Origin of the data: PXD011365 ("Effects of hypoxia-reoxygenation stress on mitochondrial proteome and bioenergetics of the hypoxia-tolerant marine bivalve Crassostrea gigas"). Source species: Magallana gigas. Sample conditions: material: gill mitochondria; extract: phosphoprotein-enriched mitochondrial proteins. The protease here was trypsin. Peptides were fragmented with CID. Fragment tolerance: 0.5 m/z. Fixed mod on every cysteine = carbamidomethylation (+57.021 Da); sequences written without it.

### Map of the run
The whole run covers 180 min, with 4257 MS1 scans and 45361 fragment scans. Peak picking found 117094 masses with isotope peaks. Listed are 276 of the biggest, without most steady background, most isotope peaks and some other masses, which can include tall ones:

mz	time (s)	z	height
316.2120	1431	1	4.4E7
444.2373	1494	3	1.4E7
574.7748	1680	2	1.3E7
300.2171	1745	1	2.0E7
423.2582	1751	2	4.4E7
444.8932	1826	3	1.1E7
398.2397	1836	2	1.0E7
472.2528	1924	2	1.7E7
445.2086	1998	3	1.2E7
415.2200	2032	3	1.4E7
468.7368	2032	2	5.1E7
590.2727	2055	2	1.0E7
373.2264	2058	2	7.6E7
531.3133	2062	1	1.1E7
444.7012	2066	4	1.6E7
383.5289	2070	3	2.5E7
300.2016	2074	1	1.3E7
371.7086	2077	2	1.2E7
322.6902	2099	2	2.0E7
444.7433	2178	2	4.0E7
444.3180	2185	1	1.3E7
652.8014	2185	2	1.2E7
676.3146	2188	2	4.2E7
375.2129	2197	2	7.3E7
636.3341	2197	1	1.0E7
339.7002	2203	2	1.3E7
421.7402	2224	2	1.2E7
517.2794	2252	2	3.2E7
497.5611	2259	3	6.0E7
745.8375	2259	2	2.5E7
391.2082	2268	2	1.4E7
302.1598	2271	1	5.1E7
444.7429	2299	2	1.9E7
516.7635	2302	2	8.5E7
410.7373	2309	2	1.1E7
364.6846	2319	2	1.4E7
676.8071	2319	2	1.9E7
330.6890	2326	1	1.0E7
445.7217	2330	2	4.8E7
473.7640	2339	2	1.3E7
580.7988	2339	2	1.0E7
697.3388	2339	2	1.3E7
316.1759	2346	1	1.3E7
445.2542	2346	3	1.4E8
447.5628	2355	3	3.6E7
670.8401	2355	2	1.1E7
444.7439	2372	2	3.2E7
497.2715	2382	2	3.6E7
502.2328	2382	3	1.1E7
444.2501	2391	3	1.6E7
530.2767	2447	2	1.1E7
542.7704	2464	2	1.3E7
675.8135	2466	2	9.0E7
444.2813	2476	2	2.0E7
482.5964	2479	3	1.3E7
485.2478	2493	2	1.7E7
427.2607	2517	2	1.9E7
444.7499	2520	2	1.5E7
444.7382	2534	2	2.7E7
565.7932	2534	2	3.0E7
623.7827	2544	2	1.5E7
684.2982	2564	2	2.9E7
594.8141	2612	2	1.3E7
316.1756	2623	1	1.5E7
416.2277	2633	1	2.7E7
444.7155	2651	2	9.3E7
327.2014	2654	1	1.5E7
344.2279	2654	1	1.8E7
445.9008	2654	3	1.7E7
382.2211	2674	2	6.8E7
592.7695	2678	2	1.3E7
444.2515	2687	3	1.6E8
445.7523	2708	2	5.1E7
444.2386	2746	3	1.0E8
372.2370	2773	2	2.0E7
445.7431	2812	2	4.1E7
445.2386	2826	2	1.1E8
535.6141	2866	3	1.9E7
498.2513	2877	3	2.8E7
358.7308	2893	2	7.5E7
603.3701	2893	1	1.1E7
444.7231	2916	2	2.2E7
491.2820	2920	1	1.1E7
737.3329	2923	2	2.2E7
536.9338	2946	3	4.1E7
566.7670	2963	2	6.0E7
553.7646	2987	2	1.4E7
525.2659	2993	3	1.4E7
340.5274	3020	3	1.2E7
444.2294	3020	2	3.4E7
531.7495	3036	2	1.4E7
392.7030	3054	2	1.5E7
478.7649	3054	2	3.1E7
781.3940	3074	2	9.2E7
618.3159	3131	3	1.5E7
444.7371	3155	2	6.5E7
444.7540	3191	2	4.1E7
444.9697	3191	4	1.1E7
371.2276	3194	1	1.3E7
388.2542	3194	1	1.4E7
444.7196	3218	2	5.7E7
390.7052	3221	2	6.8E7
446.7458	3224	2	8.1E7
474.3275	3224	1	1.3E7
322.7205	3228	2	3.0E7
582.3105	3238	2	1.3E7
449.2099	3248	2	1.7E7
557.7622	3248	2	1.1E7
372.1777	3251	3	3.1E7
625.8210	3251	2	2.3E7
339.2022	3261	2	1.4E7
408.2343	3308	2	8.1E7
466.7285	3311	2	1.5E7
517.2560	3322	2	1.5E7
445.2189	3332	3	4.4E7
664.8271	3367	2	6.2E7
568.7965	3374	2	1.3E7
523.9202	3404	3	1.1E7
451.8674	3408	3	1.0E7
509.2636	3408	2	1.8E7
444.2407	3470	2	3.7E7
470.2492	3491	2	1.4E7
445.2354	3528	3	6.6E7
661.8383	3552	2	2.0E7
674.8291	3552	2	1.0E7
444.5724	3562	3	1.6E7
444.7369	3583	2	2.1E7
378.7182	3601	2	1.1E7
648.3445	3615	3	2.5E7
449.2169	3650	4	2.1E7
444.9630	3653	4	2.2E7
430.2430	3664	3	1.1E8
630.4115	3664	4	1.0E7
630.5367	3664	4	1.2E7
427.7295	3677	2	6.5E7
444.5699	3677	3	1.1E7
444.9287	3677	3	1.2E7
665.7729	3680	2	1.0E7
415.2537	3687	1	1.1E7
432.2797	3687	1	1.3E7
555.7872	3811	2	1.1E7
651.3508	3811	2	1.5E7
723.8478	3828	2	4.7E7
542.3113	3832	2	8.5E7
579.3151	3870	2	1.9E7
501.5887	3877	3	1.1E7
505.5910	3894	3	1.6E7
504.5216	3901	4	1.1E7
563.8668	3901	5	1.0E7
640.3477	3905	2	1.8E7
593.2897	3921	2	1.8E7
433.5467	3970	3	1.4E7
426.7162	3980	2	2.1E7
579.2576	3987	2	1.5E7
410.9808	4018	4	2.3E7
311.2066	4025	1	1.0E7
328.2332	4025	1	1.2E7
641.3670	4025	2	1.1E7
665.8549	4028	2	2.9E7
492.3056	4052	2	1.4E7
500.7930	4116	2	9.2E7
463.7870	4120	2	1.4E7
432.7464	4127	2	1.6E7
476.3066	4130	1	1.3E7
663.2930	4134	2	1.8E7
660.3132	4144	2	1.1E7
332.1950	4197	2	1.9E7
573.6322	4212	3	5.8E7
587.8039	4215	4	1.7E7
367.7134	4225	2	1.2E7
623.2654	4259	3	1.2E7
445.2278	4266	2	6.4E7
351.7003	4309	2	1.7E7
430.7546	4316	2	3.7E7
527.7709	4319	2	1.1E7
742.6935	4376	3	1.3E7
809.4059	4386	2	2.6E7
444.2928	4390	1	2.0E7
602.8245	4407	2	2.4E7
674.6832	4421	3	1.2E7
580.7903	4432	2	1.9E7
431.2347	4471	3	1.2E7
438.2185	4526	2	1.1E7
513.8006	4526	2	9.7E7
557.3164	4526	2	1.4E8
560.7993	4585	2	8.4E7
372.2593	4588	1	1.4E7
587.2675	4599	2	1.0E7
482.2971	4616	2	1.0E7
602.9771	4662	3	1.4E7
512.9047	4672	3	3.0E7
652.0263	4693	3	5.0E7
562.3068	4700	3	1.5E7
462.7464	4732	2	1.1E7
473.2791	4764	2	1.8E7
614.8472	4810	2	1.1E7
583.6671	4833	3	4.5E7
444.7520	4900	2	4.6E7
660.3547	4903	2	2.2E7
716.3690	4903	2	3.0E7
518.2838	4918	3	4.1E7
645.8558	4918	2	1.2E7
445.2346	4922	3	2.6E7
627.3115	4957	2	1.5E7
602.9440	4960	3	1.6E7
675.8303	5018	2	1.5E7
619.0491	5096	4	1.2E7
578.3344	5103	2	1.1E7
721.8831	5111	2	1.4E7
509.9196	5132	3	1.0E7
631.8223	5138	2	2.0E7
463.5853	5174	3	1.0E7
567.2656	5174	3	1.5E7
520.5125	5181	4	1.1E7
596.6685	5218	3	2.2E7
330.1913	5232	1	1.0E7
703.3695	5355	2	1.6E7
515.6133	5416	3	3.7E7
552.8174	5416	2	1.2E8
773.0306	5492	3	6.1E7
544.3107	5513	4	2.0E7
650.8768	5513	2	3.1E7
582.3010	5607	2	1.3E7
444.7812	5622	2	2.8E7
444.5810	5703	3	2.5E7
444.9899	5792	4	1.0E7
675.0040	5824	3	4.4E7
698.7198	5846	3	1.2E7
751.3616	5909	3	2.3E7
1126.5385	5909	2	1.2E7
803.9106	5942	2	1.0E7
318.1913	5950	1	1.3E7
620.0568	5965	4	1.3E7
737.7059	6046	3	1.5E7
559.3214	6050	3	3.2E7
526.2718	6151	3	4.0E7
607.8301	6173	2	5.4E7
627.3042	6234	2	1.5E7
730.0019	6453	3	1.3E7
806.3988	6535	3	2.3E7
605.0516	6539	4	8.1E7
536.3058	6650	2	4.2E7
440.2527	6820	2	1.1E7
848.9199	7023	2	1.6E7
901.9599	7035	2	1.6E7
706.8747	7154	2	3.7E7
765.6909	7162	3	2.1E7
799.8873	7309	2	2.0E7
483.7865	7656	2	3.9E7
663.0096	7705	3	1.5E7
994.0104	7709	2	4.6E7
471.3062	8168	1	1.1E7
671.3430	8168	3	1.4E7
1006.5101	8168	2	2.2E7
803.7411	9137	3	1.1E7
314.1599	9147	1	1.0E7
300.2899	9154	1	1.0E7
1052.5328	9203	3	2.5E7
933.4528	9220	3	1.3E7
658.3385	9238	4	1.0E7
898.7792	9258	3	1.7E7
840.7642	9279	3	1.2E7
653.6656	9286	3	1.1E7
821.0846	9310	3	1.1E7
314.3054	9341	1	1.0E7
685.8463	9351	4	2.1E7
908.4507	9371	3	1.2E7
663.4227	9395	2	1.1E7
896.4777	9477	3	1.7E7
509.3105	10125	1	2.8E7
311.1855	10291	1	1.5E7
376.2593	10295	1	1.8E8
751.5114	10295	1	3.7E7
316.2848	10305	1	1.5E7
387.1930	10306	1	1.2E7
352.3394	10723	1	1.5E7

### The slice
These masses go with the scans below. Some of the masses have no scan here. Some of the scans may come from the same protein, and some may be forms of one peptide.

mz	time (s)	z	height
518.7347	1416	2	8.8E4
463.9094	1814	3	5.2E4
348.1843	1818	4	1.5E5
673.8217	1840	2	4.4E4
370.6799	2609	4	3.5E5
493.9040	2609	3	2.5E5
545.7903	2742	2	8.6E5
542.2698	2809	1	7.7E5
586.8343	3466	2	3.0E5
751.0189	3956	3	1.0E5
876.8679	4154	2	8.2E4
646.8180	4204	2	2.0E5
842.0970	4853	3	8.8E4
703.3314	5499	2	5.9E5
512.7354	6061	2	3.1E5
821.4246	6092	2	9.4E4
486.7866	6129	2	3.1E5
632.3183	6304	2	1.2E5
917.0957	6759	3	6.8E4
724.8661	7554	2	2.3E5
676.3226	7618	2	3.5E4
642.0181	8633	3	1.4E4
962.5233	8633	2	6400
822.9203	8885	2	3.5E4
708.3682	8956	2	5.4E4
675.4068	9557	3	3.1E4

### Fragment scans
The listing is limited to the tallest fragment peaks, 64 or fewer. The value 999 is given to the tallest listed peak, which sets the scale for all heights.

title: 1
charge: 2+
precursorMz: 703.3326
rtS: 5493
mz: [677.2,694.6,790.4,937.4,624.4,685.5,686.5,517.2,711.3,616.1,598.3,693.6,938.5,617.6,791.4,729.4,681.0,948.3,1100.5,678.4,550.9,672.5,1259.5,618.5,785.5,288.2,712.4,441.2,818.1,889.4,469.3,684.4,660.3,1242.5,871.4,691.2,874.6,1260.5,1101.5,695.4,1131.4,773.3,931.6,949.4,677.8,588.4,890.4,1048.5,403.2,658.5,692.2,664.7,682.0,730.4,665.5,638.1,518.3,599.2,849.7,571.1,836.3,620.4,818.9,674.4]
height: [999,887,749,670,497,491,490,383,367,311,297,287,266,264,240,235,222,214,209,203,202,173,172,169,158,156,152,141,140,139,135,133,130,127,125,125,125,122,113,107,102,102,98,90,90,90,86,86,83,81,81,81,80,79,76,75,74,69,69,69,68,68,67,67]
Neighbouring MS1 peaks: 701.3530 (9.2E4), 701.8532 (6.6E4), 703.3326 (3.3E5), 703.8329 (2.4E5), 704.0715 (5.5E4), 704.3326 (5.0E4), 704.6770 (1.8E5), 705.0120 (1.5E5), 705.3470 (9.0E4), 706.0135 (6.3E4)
Proposed peptide: GTFYFLCNQQK (prob. 0.99)
Protein: Mitochondrial import receptor subunit TOM70 (CGI_10009693, K1R9P5, Magallana gigas)
Peaks accounted for:
mz,ion
403.2,y3+
517.2,y4+
677.2,y5+
790.4,y6+
937.4,y7+
1100.5,y8+
550.9,y8++
624.4,y9++
616.1,b5+
729.4,b6+
889.4,b7+
1131.4,b9+
1259.5,b10+
773.3,y6-NH3+
598.3,b5-H2O+
711.3,b6-H2O+
871.4,b7-H2O+
1242.5,b10-NH3+
441.2,a4+
469.3,b4+ or y7++
694.6,prec-H2O++
518.3,y4+ M+1
712.4,b6-H2O+ M+1
730.4,b6+ M+1
791.4,y6+ M+1
890.4,b7+ M+1
938.5,y7+ M+1
1101.5,y8+ M+1
1260.5,b10+ M+1

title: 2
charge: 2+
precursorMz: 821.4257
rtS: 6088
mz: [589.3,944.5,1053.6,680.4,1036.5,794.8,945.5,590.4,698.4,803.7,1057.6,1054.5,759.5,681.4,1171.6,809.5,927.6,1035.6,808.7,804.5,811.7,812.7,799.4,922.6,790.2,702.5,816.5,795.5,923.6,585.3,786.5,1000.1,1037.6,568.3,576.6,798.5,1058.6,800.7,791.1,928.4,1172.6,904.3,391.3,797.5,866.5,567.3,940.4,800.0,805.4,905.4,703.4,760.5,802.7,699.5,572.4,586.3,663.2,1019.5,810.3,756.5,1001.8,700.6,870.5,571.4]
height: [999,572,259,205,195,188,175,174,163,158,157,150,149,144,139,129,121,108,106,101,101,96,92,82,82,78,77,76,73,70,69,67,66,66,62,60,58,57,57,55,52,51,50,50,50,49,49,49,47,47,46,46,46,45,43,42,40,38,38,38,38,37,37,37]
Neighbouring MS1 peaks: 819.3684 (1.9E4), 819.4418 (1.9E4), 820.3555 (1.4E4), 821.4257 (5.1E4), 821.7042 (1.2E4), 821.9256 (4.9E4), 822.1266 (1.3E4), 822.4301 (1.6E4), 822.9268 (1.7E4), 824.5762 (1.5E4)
Proposed peptide: ELDLNIQGGLPTSER (prob. 0.99)
Protein: Bullous pemphigoid antigen 1, isoforms 1/2/3/4 (CGI_10005879, K1PNP9, Magallana gigas)
Peaks accounted for:
mz,ion
391.3,y3+
589.3,y5+
702.5,y6+
759.5,y7+
816.5,y8+
944.5,y9+
1057.6,y10+
1171.6,y11+
585.3,b5+
698.4,b6+
1053.6,b10+
571.4,y5-H2O+
572.4,y5-NH3+
799.4,y8-NH3+
567.3,b5-H2O+
568.3,b5-NH3+
680.4,b6-H2O+
866.5,b8-NH3+
1035.6,b10-H2O+
1036.5,b10-NH3+
590.4,y5+ M+1
699.5,b6+ M+1
703.4,y6+ M+1
760.5,y7+ M+1
945.5,y9+ M+1
1037.6,b10-NH3+ M+1
1054.5,b10+ M+1
1058.6,y10+ M+1
1172.6,y11+ M+1

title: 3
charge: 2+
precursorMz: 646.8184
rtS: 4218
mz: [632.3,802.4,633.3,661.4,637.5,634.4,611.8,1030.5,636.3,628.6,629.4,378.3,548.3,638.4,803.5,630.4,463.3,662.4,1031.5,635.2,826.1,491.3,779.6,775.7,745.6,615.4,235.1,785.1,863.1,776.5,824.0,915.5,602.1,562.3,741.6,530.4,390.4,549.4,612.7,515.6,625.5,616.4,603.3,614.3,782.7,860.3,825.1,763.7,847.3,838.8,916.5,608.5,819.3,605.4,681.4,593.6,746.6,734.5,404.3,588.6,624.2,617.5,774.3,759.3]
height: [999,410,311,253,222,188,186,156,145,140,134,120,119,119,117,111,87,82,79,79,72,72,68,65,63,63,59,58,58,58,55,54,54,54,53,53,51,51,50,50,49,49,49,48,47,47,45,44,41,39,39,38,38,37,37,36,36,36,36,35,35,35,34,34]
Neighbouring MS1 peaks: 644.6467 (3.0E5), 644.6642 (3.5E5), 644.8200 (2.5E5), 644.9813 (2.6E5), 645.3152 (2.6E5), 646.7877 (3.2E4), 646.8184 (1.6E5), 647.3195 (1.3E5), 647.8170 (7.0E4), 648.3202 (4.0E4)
Proposed peptide: YVDIGIPCNNK (prob. 0.99)
Protein: Small ribosomal subunit protein uS2 (CGI_10021852, K1R4D4, Magallana gigas)
Peaks accounted for:
mz,ion
632.3,y5+
745.6,y6+
802.4,y7+
915.5,y8+
1030.5,y9+
378.3,b3+
491.3,b4+
548.3,b5+
661.4,b6+
615.4,y5-NH3+
530.4,b5-H2O+
235.1,a2+
463.3,a4+
549.4,b5+ M+1
633.3,y5+ M+1
662.4,b6+ M+1
746.6,y6+ M+1
803.5,y7+ M+1
916.5,y8+ M+1
1031.5,y9+ M+1

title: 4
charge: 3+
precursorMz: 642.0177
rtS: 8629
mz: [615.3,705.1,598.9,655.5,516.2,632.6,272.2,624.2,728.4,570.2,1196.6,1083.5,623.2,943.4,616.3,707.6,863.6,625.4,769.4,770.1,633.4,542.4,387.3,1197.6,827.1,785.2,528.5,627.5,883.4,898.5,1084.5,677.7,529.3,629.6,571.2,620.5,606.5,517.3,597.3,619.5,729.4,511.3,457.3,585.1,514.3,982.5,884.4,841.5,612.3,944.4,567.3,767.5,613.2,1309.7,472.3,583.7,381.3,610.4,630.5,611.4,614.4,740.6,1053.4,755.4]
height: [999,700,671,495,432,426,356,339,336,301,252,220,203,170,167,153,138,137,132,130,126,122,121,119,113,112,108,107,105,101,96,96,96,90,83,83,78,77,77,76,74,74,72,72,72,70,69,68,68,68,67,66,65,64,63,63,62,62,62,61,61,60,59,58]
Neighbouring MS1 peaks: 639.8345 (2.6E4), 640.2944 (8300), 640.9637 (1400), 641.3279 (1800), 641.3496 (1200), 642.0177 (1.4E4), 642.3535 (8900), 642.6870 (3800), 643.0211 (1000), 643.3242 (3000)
Proposed peptide: VVEELSQLGQLLVEDPR (prob. 0.99)
Protein: Bullous pemphigoid antigen 1, isoforms 1/2/3/4 (CGI_10005879, K1PNP9, Magallana gigas)
Peaks accounted for:
mz,ion
272.2,y2+
387.3,y3+
516.2,y4+
615.3,y5+
728.4,y6+
841.5,y7+
677.7,y12++
863.6,y15++
457.3,b4+
898.5,b8+
1083.5,b10+
542.4,b10++
1196.6,b11+
598.9,b11++
1309.7,b12+
655.5,b12++
705.1,b13++
769.4,b14++
827.1,b15++
597.3,y5-H2O+
570.2,y10++ or b5+
517.3,y4+ M+1
616.3,y5+ M+1
729.4,y6+ M+1
1084.5,b10+ M+1
1197.6,b11+ M+1

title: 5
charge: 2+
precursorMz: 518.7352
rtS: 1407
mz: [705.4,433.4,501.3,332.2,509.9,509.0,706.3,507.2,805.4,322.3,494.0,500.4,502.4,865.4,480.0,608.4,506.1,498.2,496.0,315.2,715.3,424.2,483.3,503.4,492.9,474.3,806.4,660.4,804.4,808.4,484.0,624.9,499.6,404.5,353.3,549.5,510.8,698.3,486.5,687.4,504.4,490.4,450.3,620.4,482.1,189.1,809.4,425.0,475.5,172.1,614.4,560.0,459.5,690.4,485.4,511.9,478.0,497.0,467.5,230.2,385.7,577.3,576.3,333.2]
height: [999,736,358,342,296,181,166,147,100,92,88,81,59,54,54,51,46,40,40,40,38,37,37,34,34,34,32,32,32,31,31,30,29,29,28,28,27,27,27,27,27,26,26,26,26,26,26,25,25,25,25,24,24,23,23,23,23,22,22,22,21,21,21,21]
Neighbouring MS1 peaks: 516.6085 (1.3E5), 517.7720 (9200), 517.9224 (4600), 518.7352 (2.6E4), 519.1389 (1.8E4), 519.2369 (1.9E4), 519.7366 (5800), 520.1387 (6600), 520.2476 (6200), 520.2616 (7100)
Proposed peptide: GNCPTGQFR (prob. 0.99)
Protein: Uncharacterized protein (A0A8W8KGN7, Magallana gigas)
Peaks accounted for:
mz,ion
322.3,y2+
450.3,y3+
507.2,y4+
608.4,y5+
705.4,y6+
865.4,y7+
433.4,y7++
172.1,b2+
332.2,b3+
715.3,b7+
698.3,b7-NH3+
509.9,prec-H2O++
706.3,y6+ M+1

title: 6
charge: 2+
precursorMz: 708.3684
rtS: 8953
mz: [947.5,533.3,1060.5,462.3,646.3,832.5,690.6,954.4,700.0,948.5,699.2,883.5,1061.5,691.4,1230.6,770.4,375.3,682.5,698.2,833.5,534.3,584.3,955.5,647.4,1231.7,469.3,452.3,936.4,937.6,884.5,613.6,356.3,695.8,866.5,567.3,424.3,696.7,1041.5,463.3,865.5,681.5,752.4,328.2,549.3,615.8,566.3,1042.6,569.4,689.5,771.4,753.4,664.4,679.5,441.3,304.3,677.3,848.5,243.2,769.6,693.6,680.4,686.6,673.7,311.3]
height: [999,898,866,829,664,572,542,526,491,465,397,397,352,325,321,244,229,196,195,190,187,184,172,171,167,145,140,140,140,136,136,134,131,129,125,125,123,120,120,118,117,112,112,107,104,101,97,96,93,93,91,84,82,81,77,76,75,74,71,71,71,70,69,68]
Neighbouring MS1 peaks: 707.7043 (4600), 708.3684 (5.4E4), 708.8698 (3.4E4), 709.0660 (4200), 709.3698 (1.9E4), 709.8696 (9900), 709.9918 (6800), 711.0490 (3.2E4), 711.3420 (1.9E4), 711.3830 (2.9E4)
Proposed peptide: GQGLLDWLASAER (prob. 0.99)
Protein: Bullous pemphigoid antigen 1, isoforms 1/2/3/4 (CGI_10005879, K1PNP9, Magallana gigas)
Peaks accounted for:
mz,ion
304.3,y2+
375.3,y3+
462.3,y4+
533.3,y5+
646.3,y6+
832.5,y7+
947.5,y8+
1060.5,y9+
1230.6,y11+
615.8,y11++
243.2,b3+
356.3,b4+
469.3,b5+
584.3,b6+
770.4,b7+
883.5,b8+
954.4,b9+
1041.5,b10+
452.3,b5-NH3+
566.3,b6-H2O+
567.3,b6-NH3+
752.4,b7-H2O+
865.5,b8-H2O+
866.5,b8-NH3+
936.4,b9-H2O+
328.2,a4+
441.3,a5+
699.2,prec-H2O++
463.3,y4+ M+1
534.3,y5+ M+1
647.4,y6+ M+1
771.4,b7+ M+1
833.5,y7+ M+1
884.5,b8+ M+1
948.5,y8+ M+1
955.5,b9+ M+1
1061.5,y9+ M+1
1231.7,y11+ M+1

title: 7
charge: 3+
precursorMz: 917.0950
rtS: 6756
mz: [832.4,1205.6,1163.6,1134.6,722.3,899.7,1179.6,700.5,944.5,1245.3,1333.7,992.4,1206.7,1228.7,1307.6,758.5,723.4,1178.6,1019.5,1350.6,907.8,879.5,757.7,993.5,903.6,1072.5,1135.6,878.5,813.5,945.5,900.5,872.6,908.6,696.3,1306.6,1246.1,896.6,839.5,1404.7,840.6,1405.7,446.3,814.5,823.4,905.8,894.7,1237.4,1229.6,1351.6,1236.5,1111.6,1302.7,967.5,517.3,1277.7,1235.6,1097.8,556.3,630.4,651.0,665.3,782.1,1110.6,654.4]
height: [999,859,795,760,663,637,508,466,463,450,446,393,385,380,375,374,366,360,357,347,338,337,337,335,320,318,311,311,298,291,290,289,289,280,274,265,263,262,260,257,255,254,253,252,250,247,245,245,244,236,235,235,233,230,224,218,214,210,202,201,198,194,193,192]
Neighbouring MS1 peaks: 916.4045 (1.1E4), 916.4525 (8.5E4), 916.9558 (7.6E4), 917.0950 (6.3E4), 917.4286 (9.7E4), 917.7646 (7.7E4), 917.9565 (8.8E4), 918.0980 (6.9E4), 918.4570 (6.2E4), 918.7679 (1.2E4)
Proposed peptide: FLACNTHLGATNVDYQMEQYVFK (prob. 0.99)
Protein: Small ribosomal subunit protein uS2 (CGI_10021852, K1R4D4, Magallana gigas)
Peaks accounted for:
mz,ion
556.3,y4+
813.5,y6+
944.5,y7+
1072.5,y8+
1235.6,y9+
1350.6,y10+
1245.3,y21++
651.0,b12++
700.5,b13++
757.7,b14++
839.5,b15++
903.6,b16++
1097.8,b19++
1228.7,b21++
945.5,y7+ M+1
1351.6,y10+ M+1

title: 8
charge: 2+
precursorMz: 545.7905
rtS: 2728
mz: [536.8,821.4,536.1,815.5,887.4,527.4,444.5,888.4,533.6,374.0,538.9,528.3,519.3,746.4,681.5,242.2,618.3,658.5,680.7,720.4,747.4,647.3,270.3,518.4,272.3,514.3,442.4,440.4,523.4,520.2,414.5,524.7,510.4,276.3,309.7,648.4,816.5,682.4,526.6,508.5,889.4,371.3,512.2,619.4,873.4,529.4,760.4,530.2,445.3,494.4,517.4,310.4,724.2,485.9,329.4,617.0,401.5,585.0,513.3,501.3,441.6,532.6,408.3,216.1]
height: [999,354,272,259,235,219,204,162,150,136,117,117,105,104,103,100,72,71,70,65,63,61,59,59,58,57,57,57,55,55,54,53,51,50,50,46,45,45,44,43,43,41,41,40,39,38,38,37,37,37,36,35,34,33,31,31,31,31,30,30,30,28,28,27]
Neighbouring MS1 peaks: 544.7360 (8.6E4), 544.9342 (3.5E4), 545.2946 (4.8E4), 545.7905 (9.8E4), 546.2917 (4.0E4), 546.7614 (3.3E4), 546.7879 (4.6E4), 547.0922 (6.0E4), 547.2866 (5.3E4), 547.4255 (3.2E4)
Proposed peptide: none found

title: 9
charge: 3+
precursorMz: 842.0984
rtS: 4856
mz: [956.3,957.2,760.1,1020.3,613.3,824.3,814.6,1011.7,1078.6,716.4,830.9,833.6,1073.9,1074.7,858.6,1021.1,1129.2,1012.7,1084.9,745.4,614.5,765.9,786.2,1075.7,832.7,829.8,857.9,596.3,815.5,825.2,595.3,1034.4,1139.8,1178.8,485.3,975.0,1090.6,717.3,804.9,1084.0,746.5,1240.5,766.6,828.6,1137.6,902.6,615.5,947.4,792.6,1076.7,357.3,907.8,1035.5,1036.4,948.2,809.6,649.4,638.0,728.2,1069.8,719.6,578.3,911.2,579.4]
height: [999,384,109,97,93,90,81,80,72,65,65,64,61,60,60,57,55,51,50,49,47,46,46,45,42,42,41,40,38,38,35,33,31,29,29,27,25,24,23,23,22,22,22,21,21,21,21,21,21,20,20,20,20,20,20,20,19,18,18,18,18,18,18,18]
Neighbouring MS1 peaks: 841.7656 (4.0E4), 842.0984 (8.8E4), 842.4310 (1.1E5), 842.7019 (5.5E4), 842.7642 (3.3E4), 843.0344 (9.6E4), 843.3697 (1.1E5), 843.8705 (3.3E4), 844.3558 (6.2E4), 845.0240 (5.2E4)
Proposed peptide: LDQQQPVSGNIDVLKEQAEQQR via the M+1 peak (prob. 0.85)
Protein: Bullous pemphigoid antigen 1, isoforms 1/2/3/4 (CGI_10005879, K1PNP9, Magallana gigas)
Peaks accounted for:
mz,ion
814.6,y14++
857.9,y15++
956.3,y17++
1020.3,y18++
1084.0,y19++
357.3,b3+
485.3,b4+
595.3,b5-H2O+
596.3,b5-NH3+
613.3,b5+ or y5-H2O+
760.1,y20-H2O+++ or y20-NH3+++

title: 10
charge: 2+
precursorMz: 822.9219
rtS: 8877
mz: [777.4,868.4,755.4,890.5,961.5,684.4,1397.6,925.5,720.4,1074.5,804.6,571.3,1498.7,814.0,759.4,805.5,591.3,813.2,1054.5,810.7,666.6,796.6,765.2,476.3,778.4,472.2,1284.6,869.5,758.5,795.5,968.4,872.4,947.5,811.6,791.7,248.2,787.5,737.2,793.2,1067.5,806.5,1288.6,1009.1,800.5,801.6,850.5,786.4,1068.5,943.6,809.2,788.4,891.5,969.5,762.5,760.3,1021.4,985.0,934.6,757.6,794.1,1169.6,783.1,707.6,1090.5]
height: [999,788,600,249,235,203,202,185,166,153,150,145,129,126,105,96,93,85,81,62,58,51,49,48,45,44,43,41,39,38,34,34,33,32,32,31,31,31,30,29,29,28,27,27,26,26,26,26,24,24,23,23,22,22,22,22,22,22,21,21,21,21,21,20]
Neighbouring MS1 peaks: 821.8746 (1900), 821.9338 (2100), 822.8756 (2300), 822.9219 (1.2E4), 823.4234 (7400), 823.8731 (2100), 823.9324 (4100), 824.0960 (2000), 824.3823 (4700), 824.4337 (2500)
Proposed peptide: [+42.0106]-SGGLDVLALGEDDITK (prob. 0.99)
Protein: Small ribosomal subunit protein uS2 (CGI_10021852, K1R4D4, Magallana gigas)
Peaks accounted for:
mz,ion
248.2,y2+
476.3,y4+
591.3,y5+
720.4,y6+
777.4,y7+
890.5,y8+
961.5,y9+
1074.5,y10+
1288.6,y12+
758.5,y15++
472.2,b5+
571.3,b6+
684.4,b7+
755.4,b8+
868.4,b9+
925.5,b10+
1054.5,b11+
1169.6,b12+
1284.6,b13+
1397.6,b14+
1498.7,b15+
759.4,y7-H2O+
872.4,y8-H2O+
943.6,y9-H2O+
850.5,b9-H2O+
814.0,prec-H2O++
778.4,y7+ M+1
869.5,b9+ M+1
891.5,y8+ M+1

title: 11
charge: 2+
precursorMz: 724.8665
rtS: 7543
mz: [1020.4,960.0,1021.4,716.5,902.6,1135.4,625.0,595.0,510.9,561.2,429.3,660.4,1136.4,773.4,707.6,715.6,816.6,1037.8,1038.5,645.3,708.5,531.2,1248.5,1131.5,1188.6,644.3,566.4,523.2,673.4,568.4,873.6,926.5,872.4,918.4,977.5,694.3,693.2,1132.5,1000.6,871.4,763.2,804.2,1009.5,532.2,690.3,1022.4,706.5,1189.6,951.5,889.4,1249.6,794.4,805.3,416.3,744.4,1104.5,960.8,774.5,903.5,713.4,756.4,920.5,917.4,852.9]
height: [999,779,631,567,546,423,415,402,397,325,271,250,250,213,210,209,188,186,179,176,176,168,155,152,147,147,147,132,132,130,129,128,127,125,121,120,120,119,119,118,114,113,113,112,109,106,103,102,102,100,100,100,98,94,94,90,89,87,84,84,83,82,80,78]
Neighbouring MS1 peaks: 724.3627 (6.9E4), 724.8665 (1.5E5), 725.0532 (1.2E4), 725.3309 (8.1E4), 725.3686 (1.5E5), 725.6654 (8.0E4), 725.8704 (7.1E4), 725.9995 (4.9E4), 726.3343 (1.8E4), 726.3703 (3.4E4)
Proposed peptide: SLLDPETGLFNDK (prob. 0.99)
Protein: Bullous pemphigoid antigen 1, isoforms 1/2/3/4 (CGI_10005879, K1PNP9, Magallana gigas)
Peaks accounted for:
mz,ion
523.2,y4+
693.2,y6+
794.4,y7+
1020.4,y9+
510.9,y9++
1135.4,y10+
568.4,y10++
1248.5,y11+
625.0,y11++
429.3,b4+
756.4,b7+
926.5,b9+
1021.4,y9+ M+1
1136.4,y10+ M+1
1249.6,y11+ M+1

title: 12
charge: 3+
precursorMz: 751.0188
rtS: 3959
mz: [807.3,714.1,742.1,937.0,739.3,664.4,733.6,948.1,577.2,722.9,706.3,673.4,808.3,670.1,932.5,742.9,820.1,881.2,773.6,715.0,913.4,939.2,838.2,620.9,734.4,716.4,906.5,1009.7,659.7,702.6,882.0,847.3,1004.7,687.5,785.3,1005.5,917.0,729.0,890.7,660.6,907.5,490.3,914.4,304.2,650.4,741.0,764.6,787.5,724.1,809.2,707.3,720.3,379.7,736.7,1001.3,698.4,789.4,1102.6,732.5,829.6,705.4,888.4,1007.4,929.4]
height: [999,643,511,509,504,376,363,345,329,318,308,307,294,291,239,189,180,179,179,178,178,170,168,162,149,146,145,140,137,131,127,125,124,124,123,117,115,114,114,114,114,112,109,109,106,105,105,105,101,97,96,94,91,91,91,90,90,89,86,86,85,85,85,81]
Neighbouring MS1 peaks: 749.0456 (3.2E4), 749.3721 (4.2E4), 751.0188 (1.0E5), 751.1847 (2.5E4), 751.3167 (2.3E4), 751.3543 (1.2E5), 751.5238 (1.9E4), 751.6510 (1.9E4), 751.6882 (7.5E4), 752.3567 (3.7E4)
Proposed peptide: DGAIDQNAKPYATVTESADER (prob. 0.99)
Protein: Transmembrane protein 242 (A0A8W8JG66, Magallana gigas)
Peaks accounted for:
mz,ion
304.2,y2+
490.3,y4+
577.2,y5+
706.3,y6+
807.3,y7+
906.5,y8+
1007.4,y9+
733.6,y13++
890.7,y16++
948.1,y17++
1004.7,y18++
785.3,b8+
913.4,b9+
673.4,b13++
722.9,b14++
773.6,b15++
917.0,b18++
888.4,y8-H2O+
664.4,b13-H2O++
714.1,b14-H2O++
670.1,y12++ or y18+++
707.3,y6+ M+1
808.3,y7+ M+1
914.4,b9+ M+1

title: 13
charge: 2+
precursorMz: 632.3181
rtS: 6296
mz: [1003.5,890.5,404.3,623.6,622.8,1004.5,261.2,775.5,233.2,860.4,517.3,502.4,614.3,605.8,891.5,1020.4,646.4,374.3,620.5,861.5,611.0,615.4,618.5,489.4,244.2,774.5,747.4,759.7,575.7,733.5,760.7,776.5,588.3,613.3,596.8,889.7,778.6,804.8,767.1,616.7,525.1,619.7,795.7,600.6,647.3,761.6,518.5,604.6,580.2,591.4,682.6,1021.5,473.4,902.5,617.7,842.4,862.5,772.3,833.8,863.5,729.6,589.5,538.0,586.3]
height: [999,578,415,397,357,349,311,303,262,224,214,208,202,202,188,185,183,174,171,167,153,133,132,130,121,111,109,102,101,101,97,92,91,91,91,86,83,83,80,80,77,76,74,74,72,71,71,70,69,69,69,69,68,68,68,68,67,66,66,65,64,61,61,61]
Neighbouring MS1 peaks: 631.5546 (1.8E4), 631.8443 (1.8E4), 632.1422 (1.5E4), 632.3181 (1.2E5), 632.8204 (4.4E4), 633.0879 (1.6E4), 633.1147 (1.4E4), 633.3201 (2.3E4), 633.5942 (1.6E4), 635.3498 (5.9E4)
Proposed peptide: LFLDEELCPK (prob. 0.99)
Protein: Uncharacterized protein (A0A8W8KC30, Magallana gigas)
Peaks accounted for:
mz,ion
244.2,y2+
404.3,y3+
517.3,y4+
646.4,y5+
775.5,y6+
890.5,y7+
1003.5,y8+
502.4,y8++
261.2,b2+
374.3,b3+
489.4,b4+
618.5,b5+
747.4,b6+
860.4,b7+
1020.4,b8+
233.2,a2+
623.6,prec-H2O++
518.5,y4+ M+1
647.3,y5+ M+1
776.5,y6+ M+1
891.5,y7+ M+1
1004.5,y8+ M+1
1021.5,b8+ M+1

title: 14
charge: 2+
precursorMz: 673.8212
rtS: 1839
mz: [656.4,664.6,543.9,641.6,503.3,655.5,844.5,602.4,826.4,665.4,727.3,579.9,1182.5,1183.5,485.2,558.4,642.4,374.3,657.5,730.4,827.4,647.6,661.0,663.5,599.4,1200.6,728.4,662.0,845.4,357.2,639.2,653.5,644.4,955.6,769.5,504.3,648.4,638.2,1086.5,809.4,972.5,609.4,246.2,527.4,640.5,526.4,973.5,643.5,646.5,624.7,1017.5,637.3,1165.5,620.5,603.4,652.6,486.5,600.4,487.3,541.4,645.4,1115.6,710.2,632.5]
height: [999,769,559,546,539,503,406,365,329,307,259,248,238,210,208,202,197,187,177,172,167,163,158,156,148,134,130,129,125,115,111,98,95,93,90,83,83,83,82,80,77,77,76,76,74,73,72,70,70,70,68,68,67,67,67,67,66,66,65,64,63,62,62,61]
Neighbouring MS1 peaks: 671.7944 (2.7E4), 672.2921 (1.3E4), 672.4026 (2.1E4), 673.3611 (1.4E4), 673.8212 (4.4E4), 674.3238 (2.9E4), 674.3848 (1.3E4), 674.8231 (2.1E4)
Proposed peptide: EMNQNQVEQVK (prob. 0.99)
Protein: Bullous pemphigoid antigen 1, isoforms 1/2/3/4 (CGI_10005879, K1PNP9, Magallana gigas)
Peaks accounted for:
mz,ion
246.2,y2+
374.3,y3+
503.3,y4+
602.4,y5+
730.4,y6+
844.5,y7+
972.5,y8+
1086.5,y9+
543.9,y9++
609.4,y10++
973.5,b8+
1200.6,b10+
485.2,b4-H2O+
599.4,b5-H2O+
727.3,b6-H2O+
826.4,b7-H2O+
1182.5,b10-H2O+
357.2,y3-NH3+ or b3-H2O+
664.6,prec-H2O++
504.3,y4+ M+1
600.4,b5-H2O+ M+1
603.4,y5+ M+1
728.4,b6-H2O+ M+1
845.4,y7+ M+1

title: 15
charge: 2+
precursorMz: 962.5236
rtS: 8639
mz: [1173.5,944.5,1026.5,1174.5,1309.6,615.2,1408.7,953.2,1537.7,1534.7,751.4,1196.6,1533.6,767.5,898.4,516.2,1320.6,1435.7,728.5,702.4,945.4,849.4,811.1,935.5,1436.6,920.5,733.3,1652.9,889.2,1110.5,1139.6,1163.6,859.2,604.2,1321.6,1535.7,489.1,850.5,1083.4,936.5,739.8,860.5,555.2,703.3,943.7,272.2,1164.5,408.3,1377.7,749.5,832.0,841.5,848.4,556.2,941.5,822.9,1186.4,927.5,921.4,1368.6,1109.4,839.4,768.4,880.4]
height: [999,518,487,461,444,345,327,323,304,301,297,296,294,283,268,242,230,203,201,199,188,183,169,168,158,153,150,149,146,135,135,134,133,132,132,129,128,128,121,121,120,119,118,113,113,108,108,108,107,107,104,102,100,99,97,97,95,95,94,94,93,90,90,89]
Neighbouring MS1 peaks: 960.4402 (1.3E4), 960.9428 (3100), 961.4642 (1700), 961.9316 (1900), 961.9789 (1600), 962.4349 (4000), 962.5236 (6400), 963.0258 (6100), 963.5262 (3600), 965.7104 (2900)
The same neutral mass as scan 4, in a different charge state and at about the same time. Recurring here: that scan's b10+, b11+, b12+, y2+, y4+, y5+, y6+ and y7+.
Proposed peptide: VVEELSQLGQLLVEDPR (prob. 0.99)
Protein: Bullous pemphigoid antigen 1, isoforms 1/2/3/4 (CGI_10005879, K1PNP9, Magallana gigas)
Peaks accounted for:
mz,ion
272.2,y2+
516.2,y4+
615.2,y5+
728.5,y6+
841.5,y7+
1026.5,y9+
1139.6,y10+
898.4,b8+
1083.4,b10+
1196.6,b11+
1309.6,b12+
1408.7,b13+
1537.7,b14+
1652.9,b15+
880.4,b8-H2O+
927.5,a9+
953.2,prec-H2O++

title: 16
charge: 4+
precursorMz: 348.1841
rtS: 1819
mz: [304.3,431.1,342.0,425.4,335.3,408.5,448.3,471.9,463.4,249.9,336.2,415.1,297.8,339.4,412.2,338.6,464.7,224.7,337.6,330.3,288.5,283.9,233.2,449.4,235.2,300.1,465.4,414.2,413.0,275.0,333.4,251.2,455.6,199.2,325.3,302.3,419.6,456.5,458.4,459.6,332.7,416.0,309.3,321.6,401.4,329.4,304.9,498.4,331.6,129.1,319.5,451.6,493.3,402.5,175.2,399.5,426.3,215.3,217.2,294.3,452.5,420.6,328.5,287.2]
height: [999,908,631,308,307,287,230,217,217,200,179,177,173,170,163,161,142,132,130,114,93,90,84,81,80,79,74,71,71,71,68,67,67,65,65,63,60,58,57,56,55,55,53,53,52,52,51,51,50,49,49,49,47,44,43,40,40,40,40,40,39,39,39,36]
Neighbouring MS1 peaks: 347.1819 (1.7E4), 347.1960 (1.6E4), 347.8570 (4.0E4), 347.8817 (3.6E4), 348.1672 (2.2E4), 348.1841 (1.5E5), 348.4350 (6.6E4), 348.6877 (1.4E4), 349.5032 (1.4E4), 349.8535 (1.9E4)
Proposed peptide: VKDEDKLNLCR (prob. 0.98)
Protein: Gamma-secretase subunit PEN-2 (A0A8W8LBL7, Magallana gigas)
Peaks accounted for:
mz,ion
175.2,y1+
335.3,y2+
448.3,y3+
224.7,y3++
338.6,y5++
431.1,y10+++
415.1,b7++
471.9,b8++
449.4,y3+ M+1

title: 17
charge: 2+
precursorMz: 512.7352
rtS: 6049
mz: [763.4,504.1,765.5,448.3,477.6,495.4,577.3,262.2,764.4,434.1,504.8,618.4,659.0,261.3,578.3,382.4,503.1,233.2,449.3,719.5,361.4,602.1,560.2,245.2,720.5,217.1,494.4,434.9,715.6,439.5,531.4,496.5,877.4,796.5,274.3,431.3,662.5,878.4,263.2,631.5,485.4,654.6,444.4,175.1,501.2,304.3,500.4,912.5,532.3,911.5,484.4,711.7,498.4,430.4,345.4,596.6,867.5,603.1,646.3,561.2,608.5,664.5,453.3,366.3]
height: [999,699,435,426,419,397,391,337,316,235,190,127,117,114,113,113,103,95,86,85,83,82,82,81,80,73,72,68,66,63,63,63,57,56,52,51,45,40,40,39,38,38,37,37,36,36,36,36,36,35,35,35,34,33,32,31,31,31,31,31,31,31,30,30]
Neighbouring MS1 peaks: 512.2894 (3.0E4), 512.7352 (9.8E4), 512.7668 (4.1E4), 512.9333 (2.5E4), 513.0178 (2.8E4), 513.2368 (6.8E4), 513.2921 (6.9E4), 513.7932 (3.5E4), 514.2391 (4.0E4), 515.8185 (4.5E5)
Proposed peptide: FNWESWR (prob. 0.99)
Protein: Methyltransferase FkbM domain-containing protein (A0A8W8MVG8, Magallana gigas)
Peaks accounted for:
mz,ion
175.1,y1+
361.4,y2+
577.3,y4+
763.4,y5+
382.4,y5++
877.4,y6+
262.2,b2+
664.5,b5+
245.2,b2-NH3+
646.3,b5-H2O+
448.3,y3+ or b3+
560.2,b4-NH3+ or y4-NH3+
504.1,prec-H2O++
578.3,y4+ M+1
764.4,y5+ M+1
878.4,y6+ M+1

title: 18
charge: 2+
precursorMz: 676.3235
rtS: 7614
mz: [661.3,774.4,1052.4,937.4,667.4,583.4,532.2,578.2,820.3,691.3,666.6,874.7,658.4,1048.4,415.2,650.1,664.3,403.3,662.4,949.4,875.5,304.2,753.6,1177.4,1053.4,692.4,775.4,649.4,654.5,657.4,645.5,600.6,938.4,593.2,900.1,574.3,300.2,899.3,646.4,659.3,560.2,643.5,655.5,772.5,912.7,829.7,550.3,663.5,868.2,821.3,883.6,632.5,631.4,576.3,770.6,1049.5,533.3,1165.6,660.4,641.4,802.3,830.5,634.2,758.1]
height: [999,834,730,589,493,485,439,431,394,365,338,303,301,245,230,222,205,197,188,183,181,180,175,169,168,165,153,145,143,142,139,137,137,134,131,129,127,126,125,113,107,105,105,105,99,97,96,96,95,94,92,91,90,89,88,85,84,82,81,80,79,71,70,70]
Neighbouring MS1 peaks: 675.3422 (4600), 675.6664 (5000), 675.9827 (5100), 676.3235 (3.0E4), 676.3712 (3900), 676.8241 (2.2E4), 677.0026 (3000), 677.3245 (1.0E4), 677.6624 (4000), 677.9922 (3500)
Proposed peptide: DALDYLEEVER (prob. 0.99)
Protein: Bullous pemphigoid antigen 1, isoforms 1/2/3/4 (CGI_10005879, K1PNP9, Magallana gigas)
Peaks accounted for:
mz,ion
304.2,y2+
403.3,y3+
532.2,y4+
661.3,y5+
774.4,y6+
937.4,y7+
1052.4,y8+
1165.6,y9+
583.4,y9++
300.2,b3+
415.2,b4+
578.2,b5+
691.3,b6+
820.3,b7+
949.4,b8+
1048.4,b9+
1177.4,b10+
560.2,b5-H2O+
802.3,b7-H2O+
667.4,prec-H2O++
533.3,y4+ M+1
662.4,y5+ M+1
692.4,b6+ M+1
775.4,y6+ M+1
821.3,b7+ M+1
938.4,y7+ M+1
1049.5,b9+ M+1
1053.4,y8+ M+1

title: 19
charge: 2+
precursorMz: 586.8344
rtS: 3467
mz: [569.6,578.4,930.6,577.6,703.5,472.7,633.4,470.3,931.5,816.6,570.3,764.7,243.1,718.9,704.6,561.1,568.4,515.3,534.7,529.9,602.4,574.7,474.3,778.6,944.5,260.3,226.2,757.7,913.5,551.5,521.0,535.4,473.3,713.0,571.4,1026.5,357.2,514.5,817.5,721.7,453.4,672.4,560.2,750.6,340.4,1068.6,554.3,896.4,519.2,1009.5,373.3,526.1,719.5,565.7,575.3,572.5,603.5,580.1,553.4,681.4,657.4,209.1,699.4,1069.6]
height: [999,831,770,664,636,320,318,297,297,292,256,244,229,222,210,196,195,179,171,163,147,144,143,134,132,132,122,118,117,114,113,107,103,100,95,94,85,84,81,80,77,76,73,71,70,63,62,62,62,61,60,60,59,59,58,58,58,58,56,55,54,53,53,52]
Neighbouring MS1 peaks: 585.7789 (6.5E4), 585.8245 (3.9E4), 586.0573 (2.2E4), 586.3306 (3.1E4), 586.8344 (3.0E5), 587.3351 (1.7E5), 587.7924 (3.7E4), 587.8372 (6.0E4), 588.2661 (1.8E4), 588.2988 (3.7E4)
Proposed peptide: NQNLTQTILK (prob. 0.99)
Protein: Uncharacterized protein (A0A8W8KC30, Magallana gigas)
Peaks accounted for:
mz,ion
260.3,y2+
373.3,y3+
474.3,y4+
602.4,y5+
703.5,y6+
816.6,y7+
930.6,y8+
529.9,y9++
243.1,b2+
357.2,b3+
470.3,b4+
699.4,b6+
913.5,b8+
1026.5,b9+
521.0,y9-H2O++
226.2,b2-NH3+
553.4,b5-H2O+
554.3,b5-NH3+
681.4,b6-H2O+
896.4,b8-NH3+
1009.5,b9-NH3+
577.6,prec-H2O++
603.5,y5+ M+1
704.6,y6+ M+1
817.5,y7+ M+1
931.5,y8+ M+1

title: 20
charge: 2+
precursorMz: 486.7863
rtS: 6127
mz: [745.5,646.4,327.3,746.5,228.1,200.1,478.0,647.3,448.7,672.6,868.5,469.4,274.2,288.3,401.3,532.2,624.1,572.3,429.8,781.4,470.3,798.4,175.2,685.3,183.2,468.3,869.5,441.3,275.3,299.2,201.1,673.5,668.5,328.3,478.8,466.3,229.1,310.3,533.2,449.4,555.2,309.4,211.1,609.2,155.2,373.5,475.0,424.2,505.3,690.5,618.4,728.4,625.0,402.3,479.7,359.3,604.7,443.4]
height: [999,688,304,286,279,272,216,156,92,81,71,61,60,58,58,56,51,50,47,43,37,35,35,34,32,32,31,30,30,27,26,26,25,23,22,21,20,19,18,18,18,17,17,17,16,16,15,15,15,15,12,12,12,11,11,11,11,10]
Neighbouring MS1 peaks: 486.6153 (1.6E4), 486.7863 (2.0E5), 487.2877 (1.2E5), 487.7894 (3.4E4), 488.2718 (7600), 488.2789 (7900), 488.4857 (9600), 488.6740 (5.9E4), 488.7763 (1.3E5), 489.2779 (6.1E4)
Proposed peptide: NLVNMILR (prob. 0.99)
Protein: Methyltransferase FkbM domain-containing protein (A0A8W8MVG8, Magallana gigas)
Peaks accounted for:
mz,ion
175.2,y1+
288.3,y2+
401.3,y3+
532.2,y4+
646.4,y5+
745.5,y6+
429.8,y7++
228.1,b2+
327.3,b3+
441.3,b4+
572.3,b5+
685.3,b6+
798.4,b7+
668.5,b6-NH3+
781.4,b7-NH3+
200.1,a2+
299.2,a3+
478.0,prec-H2O++
402.3,y3+ M+1
533.2,y4+ M+1
647.3,y5+ M+1
746.5,y6+ M+1

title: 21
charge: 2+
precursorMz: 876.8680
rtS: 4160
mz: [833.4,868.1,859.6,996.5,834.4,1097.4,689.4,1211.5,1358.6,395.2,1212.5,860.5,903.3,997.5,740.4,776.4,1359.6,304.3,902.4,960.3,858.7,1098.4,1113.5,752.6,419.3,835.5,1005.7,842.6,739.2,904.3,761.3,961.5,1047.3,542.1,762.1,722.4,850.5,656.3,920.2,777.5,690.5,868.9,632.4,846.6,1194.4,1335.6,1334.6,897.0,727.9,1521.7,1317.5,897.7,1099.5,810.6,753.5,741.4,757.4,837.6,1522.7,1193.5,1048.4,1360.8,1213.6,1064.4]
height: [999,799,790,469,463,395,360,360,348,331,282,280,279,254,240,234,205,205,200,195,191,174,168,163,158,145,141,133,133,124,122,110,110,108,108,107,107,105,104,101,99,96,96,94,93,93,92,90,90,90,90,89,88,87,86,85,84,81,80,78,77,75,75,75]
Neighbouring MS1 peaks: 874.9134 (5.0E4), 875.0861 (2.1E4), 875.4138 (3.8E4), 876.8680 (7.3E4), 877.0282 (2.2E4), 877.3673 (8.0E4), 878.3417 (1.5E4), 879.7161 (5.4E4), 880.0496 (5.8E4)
Proposed peptide: CAYFNTYGSGNVDER (prob. 0.99)
Protein: Uncharacterized protein (A0A8W8KC30, Magallana gigas)
Peaks accounted for:
mz,ion
304.3,y2+
419.3,y3+
632.4,y5+
689.4,y6+
776.4,y7+
833.4,y8+
996.5,y9+
1097.4,y10+
1211.5,y11+
1358.6,y12+
1521.7,y13+
761.3,y13++
395.2,b3+
542.1,b4+
656.3,b5+
757.4,b6+
1064.4,b9+
1334.6,b12+
1193.5,y11-H2O+
740.4,b6-NH3+
902.4,b7-H2O+
903.3,b7-NH3+
1047.3,b9-NH3+
1317.5,b12-NH3+
868.1,prec-H2O++
690.5,y6+ M+1
741.4,b6-NH3+ M+1
777.5,y7+ M+1
834.4,y8+ M+1
904.3,b7-NH3+ M+1
997.5,y9+ M+1
1048.4,b9-NH3+ M+1
1098.4,y10+ M+1
1212.5,y11+ M+1
1335.6,b12+ M+1
1359.6,y12+ M+1
1522.7,y13+ M+1

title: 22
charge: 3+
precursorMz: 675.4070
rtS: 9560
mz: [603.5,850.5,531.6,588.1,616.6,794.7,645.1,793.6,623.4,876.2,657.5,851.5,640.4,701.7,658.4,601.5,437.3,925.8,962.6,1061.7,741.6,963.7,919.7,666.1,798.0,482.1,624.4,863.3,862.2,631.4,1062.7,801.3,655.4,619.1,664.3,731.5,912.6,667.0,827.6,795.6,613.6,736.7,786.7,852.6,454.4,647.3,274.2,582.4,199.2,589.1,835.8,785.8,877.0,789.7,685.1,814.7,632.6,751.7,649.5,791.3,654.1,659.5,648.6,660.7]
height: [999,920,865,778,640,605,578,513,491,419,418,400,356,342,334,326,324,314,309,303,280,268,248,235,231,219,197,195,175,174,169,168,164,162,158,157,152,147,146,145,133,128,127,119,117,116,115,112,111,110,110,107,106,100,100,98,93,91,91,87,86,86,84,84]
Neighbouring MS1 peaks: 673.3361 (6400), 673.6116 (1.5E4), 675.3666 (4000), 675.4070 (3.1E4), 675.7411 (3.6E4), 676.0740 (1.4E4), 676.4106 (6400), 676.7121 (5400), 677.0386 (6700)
Proposed peptide: IGLAVGAPIAVVLGGLWYVR (prob. 0.99)
Protein: Mitochondrial import receptor subunit TOM70 (CGI_10009693, K1R9P5, Magallana gigas)
Peaks accounted for:
mz,ion
274.2,y2+
437.3,y3+
623.4,y4+
793.6,y6+
850.5,y7+
835.8,y16++
454.4,b5+
582.4,b7+
962.6,b11+
482.1,b11++
1061.7,b12+
531.6,b12++
588.1,b13++
616.6,b14++
645.1,b15++
701.7,b16++
794.7,b17++
876.2,b18++
925.8,b19++
785.8,b17-H2O++ or y15++
624.4,y4+ M+1
851.5,y7+ M+1

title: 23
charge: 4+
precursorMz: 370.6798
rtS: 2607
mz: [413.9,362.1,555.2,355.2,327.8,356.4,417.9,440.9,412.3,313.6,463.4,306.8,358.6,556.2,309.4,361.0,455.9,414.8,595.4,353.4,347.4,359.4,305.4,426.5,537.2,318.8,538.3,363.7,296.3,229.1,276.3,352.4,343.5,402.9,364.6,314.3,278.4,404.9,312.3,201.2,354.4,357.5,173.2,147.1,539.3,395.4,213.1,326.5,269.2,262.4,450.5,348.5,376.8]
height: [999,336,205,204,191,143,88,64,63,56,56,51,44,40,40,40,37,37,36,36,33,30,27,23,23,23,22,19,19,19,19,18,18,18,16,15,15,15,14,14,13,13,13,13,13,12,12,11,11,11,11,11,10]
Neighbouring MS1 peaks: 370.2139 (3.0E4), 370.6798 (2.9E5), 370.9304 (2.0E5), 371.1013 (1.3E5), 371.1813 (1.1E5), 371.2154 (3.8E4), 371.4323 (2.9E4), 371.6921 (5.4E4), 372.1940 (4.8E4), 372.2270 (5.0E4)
Proposed peptide: IDPDNVDVYHHR (prob. 0.99)
Protein: Mitochondrial import receptor subunit TOM70 (CGI_10009693, K1R9P5, Magallana gigas)
Peaks accounted for:
mz,ion
413.9,y6++
463.4,y7++
417.9,y10+++
555.2,b5+
327.8,b6++
537.2,b5-H2O+
556.2,b5+ M+1

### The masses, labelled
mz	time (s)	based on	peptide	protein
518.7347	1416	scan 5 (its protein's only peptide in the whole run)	GNCPTGQFR	Uncharacterized protein (A0A8W8KGN7) (rests on one peptide)
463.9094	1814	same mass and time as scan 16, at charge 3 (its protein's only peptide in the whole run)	VKDEDKLNLCR	Gamma-secretase subunit PEN-2 (A0A8W8LBL7) (rests on one peptide)
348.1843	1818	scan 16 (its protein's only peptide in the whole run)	VKDEDKLNLCR	Gamma-secretase subunit PEN-2 (A0A8W8LBL7) (rests on one peptide)
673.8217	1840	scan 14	EMNQNQVEQVK	Bullous pemphigoid antigen 1, isoforms 1/2/3/4 (K1PNP9)
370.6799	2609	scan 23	IDPDNVDVYHHR	Mitochondrial import receptor subunit TOM70 (K1R9P5)
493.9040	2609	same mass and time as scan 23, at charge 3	IDPDNVDVYHHR	Mitochondrial import receptor subunit TOM70 (K1R9P5)
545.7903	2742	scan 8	unlabelled	-
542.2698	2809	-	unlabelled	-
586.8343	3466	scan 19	NQNLTQTILK	Uncharacterized protein (A0A8W8KC30)
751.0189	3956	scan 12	DGAIDQNAKPYATVTESADER	Transmembrane protein 242 (A0A8W8JG66)
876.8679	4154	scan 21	CAYFNTYGSGNVDER	Uncharacterized protein (A0A8W8KC30)
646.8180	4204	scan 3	YVDIGIPCNNK	Small ribosomal subunit protein uS2 (K1R4D4)
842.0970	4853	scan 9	LDQQQPVSGNIDVLKEQAEQQR via the M+1 peak	Bullous pemphigoid antigen 1, isoforms 1/2/3/4 (K1PNP9)
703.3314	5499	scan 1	GTFYFLCNQQK	Mitochondrial import receptor subunit TOM70 (K1R9P5)
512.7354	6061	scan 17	FNWESWR	Methyltransferase FkbM domain-containing protein (A0A8W8MVG8)
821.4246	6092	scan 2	ELDLNIQGGLPTSER	Bullous pemphigoid antigen 1, isoforms 1/2/3/4 (K1PNP9)
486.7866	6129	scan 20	NLVNMILR	Methyltransferase FkbM domain-containing protein (A0A8W8MVG8)
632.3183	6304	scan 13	LFLDEELCPK	Uncharacterized protein (A0A8W8KC30)
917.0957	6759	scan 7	FLACNTHLGATNVDYQMEQYVFK	Small ribosomal subunit protein uS2 (K1R4D4)
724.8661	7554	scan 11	SLLDPETGLFNDK	Bullous pemphigoid antigen 1, isoforms 1/2/3/4 (K1PNP9)
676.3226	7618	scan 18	DALDYLEEVER	Bullous pemphigoid antigen 1, isoforms 1/2/3/4 (K1PNP9)
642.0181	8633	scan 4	VVEELSQLGQLLVEDPR	Bullous pemphigoid antigen 1, isoforms 1/2/3/4 (K1PNP9)
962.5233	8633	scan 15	VVEELSQLGQLLVEDPR	Bullous pemphigoid antigen 1, isoforms 1/2/3/4 (K1PNP9)
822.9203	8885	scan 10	[+42.0106]-SGGLDVLALGEDDITK	Small ribosomal subunit protein uS2 (K1R4D4)
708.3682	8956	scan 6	GQGLLDWLASAER	Bullous pemphigoid antigen 1, isoforms 1/2/3/4 (K1PNP9)
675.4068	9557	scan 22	IGLAVGAPIAVVLGGLWYVR	Mitochondrial import receptor subunit TOM70 (K1R9P5)

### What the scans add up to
- Scans 1, 22 and 23: 3 peptides of Mitochondrial import receptor subunit TOM70 (CGI_10009693, K1R9P5, Magallana gigas). These scans cover residues 25-44, 305-315 and 365-376 of its 587 residues.
- Scans 2, 4, 6, 9, 11, 14, 15 and 18: 7 peptides of Bullous pemphigoid antigen 1, isoforms 1/2/3/4 (CGI_10005879, K1PNP9, Magallana gigas). These scans cover residues 1596-1608, 7077-7093, 7322-7336, 7446-7456, 7656-7677, 9598-9610 and 9837-9847 of its 10247 residues.
- Scans 3, 7 and 10: 3 peptides of Small ribosomal subunit protein uS2 (CGI_10021852, K1R4D4, Magallana gigas). These scans cover residues 2-40 and 156-166 of its 304 residues.
- Scans 13, 19 and 21: 3 peptides of Uncharacterized protein (A0A8W8KC30, Magallana gigas). These scans cover residues 81-95, 356-365 and 443-452 of its 475 residues.
- Scans 17 and 20: 2 peptides of Methyltransferase FkbM domain-containing protein (A0A8W8MVG8, Magallana gigas). These scans cover residues 31-38 and 367-373 of its 378 residues.